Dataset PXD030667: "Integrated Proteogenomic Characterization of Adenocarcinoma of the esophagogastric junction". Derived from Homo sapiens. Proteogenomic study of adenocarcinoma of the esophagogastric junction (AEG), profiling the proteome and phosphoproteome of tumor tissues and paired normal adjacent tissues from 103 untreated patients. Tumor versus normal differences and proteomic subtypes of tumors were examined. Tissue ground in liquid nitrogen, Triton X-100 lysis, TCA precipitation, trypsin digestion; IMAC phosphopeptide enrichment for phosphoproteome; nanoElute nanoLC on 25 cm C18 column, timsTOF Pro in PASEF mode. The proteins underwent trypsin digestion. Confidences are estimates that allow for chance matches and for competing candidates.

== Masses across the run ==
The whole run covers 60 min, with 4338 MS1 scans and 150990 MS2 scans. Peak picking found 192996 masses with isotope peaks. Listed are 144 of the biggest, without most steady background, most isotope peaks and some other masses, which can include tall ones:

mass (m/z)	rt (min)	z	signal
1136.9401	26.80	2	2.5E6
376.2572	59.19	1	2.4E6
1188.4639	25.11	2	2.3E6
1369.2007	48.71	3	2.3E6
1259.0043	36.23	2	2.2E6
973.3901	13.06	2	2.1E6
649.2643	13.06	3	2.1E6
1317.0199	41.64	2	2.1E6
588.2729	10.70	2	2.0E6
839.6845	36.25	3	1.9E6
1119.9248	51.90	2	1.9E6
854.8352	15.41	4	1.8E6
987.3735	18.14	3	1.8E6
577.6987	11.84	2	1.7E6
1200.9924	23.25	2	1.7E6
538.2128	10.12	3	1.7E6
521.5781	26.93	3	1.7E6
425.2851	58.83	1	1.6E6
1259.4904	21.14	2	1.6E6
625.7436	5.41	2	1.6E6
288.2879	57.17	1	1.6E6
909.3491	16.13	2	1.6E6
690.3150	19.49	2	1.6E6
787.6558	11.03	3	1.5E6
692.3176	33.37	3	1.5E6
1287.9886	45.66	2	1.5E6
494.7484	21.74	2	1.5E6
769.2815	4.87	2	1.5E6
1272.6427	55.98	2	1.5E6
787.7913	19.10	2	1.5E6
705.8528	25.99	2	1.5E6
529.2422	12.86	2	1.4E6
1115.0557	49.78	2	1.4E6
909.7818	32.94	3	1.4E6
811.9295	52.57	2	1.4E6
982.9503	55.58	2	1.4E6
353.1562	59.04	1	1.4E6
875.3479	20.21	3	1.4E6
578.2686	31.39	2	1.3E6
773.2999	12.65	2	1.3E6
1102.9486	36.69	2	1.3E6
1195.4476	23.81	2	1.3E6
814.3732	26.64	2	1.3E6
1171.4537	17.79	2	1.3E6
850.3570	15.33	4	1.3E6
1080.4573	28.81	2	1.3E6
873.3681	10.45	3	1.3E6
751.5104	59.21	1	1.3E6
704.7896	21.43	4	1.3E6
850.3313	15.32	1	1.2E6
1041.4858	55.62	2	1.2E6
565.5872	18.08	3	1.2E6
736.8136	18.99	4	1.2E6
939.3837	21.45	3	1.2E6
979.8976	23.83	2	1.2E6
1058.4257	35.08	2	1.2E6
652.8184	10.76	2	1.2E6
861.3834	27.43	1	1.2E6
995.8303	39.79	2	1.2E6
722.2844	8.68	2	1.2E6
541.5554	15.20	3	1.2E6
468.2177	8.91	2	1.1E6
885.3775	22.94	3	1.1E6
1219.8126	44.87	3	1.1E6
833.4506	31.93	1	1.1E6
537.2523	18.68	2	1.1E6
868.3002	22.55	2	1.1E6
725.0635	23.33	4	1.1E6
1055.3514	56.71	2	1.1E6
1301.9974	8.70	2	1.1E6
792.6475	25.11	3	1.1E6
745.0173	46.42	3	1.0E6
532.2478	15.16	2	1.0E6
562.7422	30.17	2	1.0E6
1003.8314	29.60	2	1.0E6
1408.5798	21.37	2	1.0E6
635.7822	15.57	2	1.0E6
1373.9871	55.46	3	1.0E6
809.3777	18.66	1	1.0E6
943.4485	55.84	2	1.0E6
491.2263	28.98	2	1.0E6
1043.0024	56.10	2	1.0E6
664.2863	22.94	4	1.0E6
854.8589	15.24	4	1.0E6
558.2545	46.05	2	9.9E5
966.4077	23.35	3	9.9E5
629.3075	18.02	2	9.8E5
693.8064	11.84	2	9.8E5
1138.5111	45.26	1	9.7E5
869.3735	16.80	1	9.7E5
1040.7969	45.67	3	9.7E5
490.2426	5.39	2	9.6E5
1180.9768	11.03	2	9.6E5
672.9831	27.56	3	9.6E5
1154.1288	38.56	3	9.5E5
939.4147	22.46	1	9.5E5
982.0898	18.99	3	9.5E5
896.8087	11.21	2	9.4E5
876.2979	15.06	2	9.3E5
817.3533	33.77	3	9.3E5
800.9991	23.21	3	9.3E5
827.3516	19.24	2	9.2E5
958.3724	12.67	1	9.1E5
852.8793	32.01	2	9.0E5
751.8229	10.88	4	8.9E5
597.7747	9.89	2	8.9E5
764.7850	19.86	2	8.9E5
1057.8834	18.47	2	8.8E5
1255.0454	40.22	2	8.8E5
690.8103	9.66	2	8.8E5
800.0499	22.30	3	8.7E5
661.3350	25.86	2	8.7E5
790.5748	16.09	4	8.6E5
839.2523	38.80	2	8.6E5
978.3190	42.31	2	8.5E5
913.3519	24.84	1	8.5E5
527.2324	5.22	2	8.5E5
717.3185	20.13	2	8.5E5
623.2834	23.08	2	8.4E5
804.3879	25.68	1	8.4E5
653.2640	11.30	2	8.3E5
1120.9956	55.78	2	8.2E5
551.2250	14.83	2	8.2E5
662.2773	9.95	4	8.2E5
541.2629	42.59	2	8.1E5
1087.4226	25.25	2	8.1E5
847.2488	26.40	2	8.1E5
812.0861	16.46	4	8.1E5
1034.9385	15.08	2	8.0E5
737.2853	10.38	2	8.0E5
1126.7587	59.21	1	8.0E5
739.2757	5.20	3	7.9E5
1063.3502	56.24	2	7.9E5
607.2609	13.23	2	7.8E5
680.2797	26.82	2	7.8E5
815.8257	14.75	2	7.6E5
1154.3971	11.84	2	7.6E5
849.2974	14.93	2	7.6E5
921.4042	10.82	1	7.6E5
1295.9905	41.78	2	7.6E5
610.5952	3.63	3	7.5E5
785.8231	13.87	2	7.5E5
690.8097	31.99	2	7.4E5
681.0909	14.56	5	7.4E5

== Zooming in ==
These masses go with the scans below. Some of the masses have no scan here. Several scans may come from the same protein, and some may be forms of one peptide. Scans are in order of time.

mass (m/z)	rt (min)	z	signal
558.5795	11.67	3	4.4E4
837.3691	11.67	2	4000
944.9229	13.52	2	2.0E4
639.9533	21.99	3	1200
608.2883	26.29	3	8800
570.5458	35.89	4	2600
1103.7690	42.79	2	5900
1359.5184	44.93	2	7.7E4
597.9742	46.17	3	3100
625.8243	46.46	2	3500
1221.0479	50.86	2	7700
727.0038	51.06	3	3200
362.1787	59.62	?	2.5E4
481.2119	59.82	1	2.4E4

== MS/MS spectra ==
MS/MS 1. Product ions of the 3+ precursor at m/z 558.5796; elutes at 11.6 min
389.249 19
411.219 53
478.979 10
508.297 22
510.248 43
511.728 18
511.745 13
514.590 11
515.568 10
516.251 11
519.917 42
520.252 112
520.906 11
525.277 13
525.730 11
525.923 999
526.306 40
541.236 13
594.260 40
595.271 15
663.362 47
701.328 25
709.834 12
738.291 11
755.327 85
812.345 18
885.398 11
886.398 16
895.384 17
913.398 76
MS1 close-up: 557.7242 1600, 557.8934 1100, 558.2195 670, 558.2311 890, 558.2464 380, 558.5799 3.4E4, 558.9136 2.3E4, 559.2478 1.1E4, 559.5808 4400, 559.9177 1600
Peptide: GS[Phospho]REEVDGTHHTLR (99%)
Protein: Caspase recruitment domain-containing protein 11 (CARD11, Q9BXL7)
Peak assignments:
y3: 389.249
y7 2+: 411.219
y4-H2O: 508.297
b10-H3PO4 2+: 525.730
precursor-H3PO4 3+: 525.923
y4: 526.306
b5-H3PO4: 541.236
b11-H3PO4 2+: 594.260
y5: 663.362
b13-H3PO4 2+: 701.328
b7-H3PO4: 755.327
b8-H3PO4: 812.345
b9-H3PO4: 913.398

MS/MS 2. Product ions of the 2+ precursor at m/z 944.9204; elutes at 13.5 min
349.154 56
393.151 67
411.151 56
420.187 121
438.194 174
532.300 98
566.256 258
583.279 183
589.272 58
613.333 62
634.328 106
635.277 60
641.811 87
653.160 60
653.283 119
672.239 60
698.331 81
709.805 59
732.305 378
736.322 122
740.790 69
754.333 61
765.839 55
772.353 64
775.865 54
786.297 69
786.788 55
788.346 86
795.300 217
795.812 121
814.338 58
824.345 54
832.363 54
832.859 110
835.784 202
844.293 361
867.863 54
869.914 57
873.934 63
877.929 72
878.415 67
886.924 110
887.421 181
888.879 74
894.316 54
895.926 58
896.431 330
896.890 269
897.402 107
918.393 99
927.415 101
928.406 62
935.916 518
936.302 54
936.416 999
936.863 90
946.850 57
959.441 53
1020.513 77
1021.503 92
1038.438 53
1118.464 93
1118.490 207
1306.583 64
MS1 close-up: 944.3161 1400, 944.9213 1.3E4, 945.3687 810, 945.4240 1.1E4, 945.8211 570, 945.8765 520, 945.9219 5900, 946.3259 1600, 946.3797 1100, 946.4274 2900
Peptide: QPASAQSTPSTTPHSS[Phospho]PK (40%); else QPASAQSTPSTTPHS[Phospho]SPK (15%)
Protein: Putative monooxygenase p33MONOX (KIAA1191, Q96A73), if the peptide is right
Peak assignments (top candidate):
y3-H2O: 393.151
b5-NH3: 438.194
b6-NH3: 566.256
b6: 583.279
y6-H3PO4: 634.328
b7-NH3: 653.283
y6: 732.305
b8-NH3: 754.333
y15-NH3 2+: 788.346
b16-H2O 2+: 814.338
y16 2+: 832.363
precursor-H3PO4 2+: 895.926
precursor-H2O 2+: 935.916
precursor-NH3 2+: 936.416
y10-H3PO4: 1020.513
y10: 1118.490
y12: 1306.583

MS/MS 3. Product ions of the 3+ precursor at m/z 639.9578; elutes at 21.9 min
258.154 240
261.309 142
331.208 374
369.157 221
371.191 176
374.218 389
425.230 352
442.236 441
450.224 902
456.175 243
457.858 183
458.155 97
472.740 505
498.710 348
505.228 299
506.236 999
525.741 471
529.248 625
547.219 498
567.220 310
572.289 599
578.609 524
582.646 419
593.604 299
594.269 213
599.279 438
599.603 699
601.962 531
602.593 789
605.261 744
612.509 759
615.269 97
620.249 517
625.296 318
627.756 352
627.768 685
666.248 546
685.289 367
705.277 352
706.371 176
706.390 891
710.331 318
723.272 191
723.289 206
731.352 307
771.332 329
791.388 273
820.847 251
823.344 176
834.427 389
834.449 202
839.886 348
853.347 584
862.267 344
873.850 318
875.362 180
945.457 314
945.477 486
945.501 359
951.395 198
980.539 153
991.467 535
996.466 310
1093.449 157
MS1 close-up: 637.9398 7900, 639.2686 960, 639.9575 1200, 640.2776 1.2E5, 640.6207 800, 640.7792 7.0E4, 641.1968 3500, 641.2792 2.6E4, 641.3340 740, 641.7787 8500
Peptide: unidentified

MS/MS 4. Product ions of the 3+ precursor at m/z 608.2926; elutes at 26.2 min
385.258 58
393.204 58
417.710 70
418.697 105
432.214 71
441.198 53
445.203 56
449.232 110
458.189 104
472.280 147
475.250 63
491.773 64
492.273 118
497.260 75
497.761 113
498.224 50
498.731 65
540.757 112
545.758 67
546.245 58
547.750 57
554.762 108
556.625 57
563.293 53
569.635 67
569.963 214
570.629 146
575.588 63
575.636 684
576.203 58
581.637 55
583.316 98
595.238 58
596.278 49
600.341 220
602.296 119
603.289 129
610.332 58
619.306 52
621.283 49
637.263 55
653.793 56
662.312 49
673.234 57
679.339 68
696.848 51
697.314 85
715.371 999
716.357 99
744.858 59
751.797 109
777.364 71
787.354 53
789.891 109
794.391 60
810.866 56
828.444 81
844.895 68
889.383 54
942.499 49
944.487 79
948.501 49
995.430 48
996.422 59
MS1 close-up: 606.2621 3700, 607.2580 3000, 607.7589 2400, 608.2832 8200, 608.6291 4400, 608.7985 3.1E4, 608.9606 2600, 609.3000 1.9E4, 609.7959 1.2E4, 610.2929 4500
Peptide: RLS[Phospho]KDSNNLDQSLPR (80%); else RLSKDS[Phospho]NNLDQSLPR (15%)
Protein: Caspase recruitment domain-containing protein 11 (CARD11, Q9BXL7)
Peak assignments (top candidate):
y3: 385.258
b7 2+: 441.198
internal-KDSN: 445.203
b8-H3PO4 2+: 449.232
y4: 472.280
b8 2+: 498.224
b9-H2O 2+: 545.758
b9-NH3 2+: 546.245
b9 2+: 554.762
b10-H3PO4 2+: 563.293
precursor-H3PO4 3+: 575.636
y5-NH3: 583.316
y5: 600.341
precursor-H2O 3+: 602.296
y11-NH3 2+: 621.283
b5-H2O: 662.312
y6: 715.371
y13 2+: 777.364
y7: 828.444
y8: 942.499
b8: 995.430

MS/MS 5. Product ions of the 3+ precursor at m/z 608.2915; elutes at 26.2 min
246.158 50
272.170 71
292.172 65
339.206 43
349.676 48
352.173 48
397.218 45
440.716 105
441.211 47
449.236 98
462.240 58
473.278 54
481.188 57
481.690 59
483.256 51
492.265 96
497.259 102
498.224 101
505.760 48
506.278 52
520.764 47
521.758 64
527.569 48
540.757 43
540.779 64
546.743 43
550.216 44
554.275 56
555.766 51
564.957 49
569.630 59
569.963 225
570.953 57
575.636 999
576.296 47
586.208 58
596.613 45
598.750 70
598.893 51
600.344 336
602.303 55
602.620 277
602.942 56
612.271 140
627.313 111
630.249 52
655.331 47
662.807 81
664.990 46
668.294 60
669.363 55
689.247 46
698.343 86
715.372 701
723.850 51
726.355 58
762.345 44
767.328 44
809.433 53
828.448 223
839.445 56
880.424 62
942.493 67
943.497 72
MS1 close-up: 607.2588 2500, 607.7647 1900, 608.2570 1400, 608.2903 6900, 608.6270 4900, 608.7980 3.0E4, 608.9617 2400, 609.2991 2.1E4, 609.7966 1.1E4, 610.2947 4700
Peptide: RLS[Phospho]KDSNNLDQSLPR (95%)
Protein: Caspase recruitment domain-containing protein 11 (CARD11, Q9BXL7)
Peak assignments:
y2: 272.170
y6-NH3 2+: 349.676
b8-H3PO4 2+: 449.236
b8 2+: 498.224
precursor-H3PO4 3+: 575.636
y5: 600.344
precursor-NH3 3+: 602.620
b10 2+: 612.271
b11-H3PO4 2+: 627.313
b6-H3PO4: 669.363
y6-NH3: 698.343
y6: 715.372
y7: 828.448
y8: 942.493
y8 isotope: 943.497

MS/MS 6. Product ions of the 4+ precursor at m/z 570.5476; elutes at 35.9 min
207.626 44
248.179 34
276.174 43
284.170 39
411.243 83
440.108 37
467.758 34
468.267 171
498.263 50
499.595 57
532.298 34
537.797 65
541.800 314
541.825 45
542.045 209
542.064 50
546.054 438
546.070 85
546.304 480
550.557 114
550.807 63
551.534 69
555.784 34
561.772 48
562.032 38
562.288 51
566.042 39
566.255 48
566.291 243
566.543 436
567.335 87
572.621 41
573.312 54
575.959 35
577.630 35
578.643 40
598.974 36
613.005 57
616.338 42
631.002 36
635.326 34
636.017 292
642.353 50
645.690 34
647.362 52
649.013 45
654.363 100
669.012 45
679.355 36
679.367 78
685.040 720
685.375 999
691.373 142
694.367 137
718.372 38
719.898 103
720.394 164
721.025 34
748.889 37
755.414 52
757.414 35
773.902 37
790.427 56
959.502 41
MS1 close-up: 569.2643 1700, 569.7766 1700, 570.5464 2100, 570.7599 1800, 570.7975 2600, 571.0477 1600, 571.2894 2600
Peptide: KFS[Phospho]LERPFRPSVTSVGHVR (90%); else KFSLERPFRPS[Phospho]VTSVGHVR (5%)
Protein: Caspase recruitment domain-containing protein 11 (CARD11, Q9BXL7)
Peak assignments (top candidate):
a2: 248.179
b2: 276.174
y5 2+: 284.170
y3: 411.243
y4: 468.267
y14 3+: 532.298
precursor-H3PO4 4+: 546.054
precursor-H3PO4 4+ isotope: 546.304
precursor-H2O 4+: 566.042
precursor-NH3 4+: 566.291
precursor-NH3 4+ isotope: 566.543
y5: 567.335
y16 3+: 613.005
y6: 654.363
y13 2+: 719.898
y13 2+ isotope: 720.394
y7: 755.414

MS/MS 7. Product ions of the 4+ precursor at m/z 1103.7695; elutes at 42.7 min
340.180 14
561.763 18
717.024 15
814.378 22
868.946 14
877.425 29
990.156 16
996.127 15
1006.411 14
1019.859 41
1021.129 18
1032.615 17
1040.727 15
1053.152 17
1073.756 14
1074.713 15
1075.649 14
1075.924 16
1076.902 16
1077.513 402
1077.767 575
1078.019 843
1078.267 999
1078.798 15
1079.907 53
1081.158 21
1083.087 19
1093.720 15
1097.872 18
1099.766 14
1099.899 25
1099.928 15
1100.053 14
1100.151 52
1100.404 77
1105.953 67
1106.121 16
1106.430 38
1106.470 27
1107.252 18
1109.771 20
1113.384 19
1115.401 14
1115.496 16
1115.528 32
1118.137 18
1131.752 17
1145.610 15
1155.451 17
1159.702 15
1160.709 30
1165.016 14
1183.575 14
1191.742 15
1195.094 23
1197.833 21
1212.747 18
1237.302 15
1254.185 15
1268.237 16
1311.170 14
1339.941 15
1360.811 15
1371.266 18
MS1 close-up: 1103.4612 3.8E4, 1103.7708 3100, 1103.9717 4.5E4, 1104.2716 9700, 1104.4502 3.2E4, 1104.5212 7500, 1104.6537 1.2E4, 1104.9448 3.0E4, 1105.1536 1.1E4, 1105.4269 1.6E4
Peptide: unknown

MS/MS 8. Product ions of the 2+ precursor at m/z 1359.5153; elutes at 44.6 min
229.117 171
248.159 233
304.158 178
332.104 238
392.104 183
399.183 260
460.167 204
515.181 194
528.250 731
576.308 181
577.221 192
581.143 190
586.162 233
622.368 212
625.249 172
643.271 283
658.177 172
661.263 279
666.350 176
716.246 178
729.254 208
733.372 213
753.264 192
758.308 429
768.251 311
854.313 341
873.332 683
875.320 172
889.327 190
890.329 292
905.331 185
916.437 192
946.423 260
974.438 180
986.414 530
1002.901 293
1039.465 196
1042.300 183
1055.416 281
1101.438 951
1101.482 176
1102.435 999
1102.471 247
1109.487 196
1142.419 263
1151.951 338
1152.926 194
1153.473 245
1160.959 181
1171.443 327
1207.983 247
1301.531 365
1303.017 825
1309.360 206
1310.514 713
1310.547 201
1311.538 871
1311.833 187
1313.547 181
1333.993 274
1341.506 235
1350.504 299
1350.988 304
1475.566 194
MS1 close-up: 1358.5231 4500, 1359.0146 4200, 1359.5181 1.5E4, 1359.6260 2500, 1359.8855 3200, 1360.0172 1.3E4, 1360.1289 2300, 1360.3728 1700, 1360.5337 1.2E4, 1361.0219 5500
Peptide: STVEEDNDS[Phospho]GGFDALDLDDDSHER (75%); else S[Phospho]TVEEDNDSGGFDALDLDDDSHER (10%)
Protein: Caspase recruitment domain-containing protein 11 (CARD11, Q9BXL7)
Peak assignments (top candidate):
y2: 304.158
b4-H2O: 399.183
y4: 528.250
y5: 643.271
b6: 661.263
y6: 758.308
y7: 873.332
b8: 890.329
y8: 986.414
y9: 1101.438
y20-H3PO4 2+: 1102.435
y20-H2O 2+: 1142.419
precursor-H3PO4 2+: 1310.547
precursor-H2O 2+: 1350.504
precursor-NH3 2+: 1350.988

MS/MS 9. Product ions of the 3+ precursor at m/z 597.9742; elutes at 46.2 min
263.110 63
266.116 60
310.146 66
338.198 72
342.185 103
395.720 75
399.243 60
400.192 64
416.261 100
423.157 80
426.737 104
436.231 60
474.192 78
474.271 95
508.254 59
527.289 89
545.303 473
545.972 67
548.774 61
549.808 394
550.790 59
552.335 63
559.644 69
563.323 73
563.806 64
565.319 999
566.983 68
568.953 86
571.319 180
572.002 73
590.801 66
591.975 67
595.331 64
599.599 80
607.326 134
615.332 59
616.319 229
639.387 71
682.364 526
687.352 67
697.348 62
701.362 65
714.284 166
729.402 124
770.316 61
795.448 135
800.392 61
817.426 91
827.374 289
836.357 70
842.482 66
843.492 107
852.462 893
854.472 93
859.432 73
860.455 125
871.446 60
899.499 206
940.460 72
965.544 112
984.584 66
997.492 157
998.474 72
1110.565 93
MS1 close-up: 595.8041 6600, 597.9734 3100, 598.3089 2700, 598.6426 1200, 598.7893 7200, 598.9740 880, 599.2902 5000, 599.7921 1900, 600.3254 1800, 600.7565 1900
Peptide: VRYS[Phospho]QLLGLHEQLR (99%)
Protein: Sorting nexin-17 (SNX17, Q15036)
Peak assignments:
y3-NH3: 399.243
y3: 416.261
y7 2+: 426.737
y8-H2O 2+: 474.271
y4-H2O: 527.289
y4: 545.303
precursor-H3PO4 3+: 565.319
precursor-H2O 3+: 591.975
y10-NH3 2+: 595.331
b5-H3PO4: 616.319
y5: 682.364
y11 2+: 687.352
b5: 714.284
b6-H3PO4: 729.402
y6: 795.448
b13-H2O 2+: 800.392
b6: 827.374
b7-H3PO4: 842.482
y7: 852.462
b8-H3PO4: 899.499
b7: 940.460
y8: 965.544
b8: 997.492
b9: 1110.565

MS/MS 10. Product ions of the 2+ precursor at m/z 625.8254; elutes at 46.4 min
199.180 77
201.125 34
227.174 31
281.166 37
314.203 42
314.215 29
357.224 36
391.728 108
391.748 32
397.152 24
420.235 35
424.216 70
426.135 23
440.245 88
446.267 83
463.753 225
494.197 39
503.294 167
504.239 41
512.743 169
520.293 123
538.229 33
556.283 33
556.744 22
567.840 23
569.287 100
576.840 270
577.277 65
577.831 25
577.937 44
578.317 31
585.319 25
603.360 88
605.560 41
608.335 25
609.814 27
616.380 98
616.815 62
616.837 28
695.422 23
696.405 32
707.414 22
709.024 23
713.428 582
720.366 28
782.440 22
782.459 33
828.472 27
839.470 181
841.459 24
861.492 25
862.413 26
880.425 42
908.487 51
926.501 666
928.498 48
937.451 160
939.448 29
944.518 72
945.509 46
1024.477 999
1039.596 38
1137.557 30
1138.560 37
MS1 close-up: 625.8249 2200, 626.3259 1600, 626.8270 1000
Peptide: IISGS[Phospho]PLGSLAR (99%)
Protein: Caspase recruitment domain-containing protein 11 (CARD11, Q9BXL7)
Peak assignments:
a2: 199.180
internal-IS: 201.125
b2: 227.174
b3: 314.203
y7 2+: 357.224
y8-H3PO4 2+: 391.728
y9-H3PO4 2+: 420.235
b5-H3PO4: 440.245
y4: 446.267
y10-H3PO4 2+: 463.753
y5: 503.294
y10-NH3 2+: 504.239
y10 2+: 512.743
y11-H3PO4 2+: 520.293
b5: 538.229
y11 2+: 569.287
precursor-H3PO4 2+: 576.840
y6: 616.380
precursor-H2O 2+: 616.815
y7-H2O: 695.422
y7-NH3: 696.405
b8-H3PO4: 707.414
y7: 713.428
y8-H3PO4: 782.459
y9-H3PO4: 839.470
y8-H2O: 862.413
y8: 880.425
y10-H3PO4: 926.501
y9: 937.451
y10: 1024.477
y11-H3PO4: 1039.596
y11: 1137.557
y11 isotope: 1138.560

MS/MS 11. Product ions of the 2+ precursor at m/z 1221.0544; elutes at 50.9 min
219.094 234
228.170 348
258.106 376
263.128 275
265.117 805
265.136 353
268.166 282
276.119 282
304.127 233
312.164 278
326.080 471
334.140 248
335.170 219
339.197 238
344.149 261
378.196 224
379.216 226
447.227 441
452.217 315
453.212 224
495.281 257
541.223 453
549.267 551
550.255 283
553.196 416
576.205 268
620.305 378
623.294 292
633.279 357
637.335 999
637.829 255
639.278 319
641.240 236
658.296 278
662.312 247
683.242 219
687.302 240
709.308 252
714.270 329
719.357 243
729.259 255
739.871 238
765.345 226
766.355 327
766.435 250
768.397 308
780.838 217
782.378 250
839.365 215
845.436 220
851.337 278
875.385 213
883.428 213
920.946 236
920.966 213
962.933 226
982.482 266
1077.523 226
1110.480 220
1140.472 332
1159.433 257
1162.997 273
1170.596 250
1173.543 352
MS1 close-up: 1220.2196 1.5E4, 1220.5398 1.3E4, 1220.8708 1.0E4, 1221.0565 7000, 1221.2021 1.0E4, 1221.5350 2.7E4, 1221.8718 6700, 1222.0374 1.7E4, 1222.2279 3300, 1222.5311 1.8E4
Peptide: TYLSEGPYYVKPVS[Phospho]TTAVEGAE (40%); else TYLSEGPYYVKPVSTT[Phospho]AVEGAE (35%); else TYLSEGPYYVKPVST[Phospho]TAVEGAE (10%)
Protein: 26S proteasome non-ATPase regulatory subunit 5 (PSMD5, Q16401)
Peak assignments (top candidate):
y2: 219.094
y3-H2O: 258.106
b2: 265.117
y3: 276.119
b3: 378.196
b4-H2O: 447.227
b6-H2O: 633.279
y7-H2O: 658.296
y11: 1140.472
y12-H3PO4: 1170.596
b10: 1173.543

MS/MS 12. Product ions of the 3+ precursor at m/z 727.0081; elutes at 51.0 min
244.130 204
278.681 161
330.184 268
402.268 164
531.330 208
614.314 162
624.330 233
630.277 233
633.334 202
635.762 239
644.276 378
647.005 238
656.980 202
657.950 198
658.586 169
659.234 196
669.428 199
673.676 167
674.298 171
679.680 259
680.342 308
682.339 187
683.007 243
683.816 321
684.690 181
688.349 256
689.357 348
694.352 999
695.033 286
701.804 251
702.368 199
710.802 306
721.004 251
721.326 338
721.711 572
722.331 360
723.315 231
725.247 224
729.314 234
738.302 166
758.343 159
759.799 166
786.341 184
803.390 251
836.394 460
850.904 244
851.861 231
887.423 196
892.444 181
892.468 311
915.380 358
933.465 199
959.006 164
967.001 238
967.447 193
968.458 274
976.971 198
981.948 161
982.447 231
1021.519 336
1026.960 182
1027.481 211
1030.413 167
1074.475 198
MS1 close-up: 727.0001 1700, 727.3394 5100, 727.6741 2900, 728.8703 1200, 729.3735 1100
Peptide: KTS[Phospho]LFEEDKEDDLFAIAK (55%); else KT[Phospho]SLFEEDKEDDLFAIAK (35%)
Protein: WASH complex subunit 2C (WASHC2C, Q9Y4E1)
Peak assignments (top candidate):
y4: 402.268
b10-NH3 2+: 635.762
b10 2+: 644.276
y12-H2O 2+: 688.349
precursor-H3PO4 3+: 694.352
precursor-H2O 3+: 721.004
precursor-NH3 3+: 721.326
a6: 758.343
b6: 786.341
y8: 892.468
b7: 915.380
y17-H3PO4 2+: 976.971
y9: 1021.519
b8: 1030.413

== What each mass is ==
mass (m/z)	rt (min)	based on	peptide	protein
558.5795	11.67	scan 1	GS[Phospho]REEVDGTHHTLR	CARD11
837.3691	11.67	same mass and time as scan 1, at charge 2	GS[Phospho]REEVDGTHHTLR	CARD11
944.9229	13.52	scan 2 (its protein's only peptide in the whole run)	QPASAQSTPSTTPHSS[Phospho]PK (only a guess)	KIAA1191, if the peptide is right (rests on one peptide)
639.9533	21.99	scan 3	unlabelled	-
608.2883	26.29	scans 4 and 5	RLS[Phospho]KDSNNLDQSLPR	CARD11
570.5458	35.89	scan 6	KFS[Phospho]LERPFRPSVTSVGHVR (site uncertain)	CARD11
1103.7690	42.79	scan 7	unlabelled	-
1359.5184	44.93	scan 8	STVEEDNDS[Phospho]GGFDALDLDDDSHER (site uncertain)	CARD11
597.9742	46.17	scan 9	VRYS[Phospho]QLLGLHEQLR	SNX17
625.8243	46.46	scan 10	IISGS[Phospho]PLGSLAR	CARD11
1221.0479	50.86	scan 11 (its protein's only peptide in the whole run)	TYLSEGPYYVKPVS[Phospho]TTAVEGAE (site uncertain)	PSMD5 (rests on one peptide)
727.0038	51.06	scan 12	KTS[Phospho]LFEEDKEDDLFAIAK (site uncertain)	WASHC2C
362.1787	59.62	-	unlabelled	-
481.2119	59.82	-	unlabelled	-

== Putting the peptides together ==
- Scans 1, 4, 5, 6, 8 and 10: 5 peptides of Caspase recruitment domain-containing protein 11 (CARD11, Q9BXL7). These scans cover residues 437-451, 585-608, 642-660, 853-866 and 921-932 of its 1154 residues.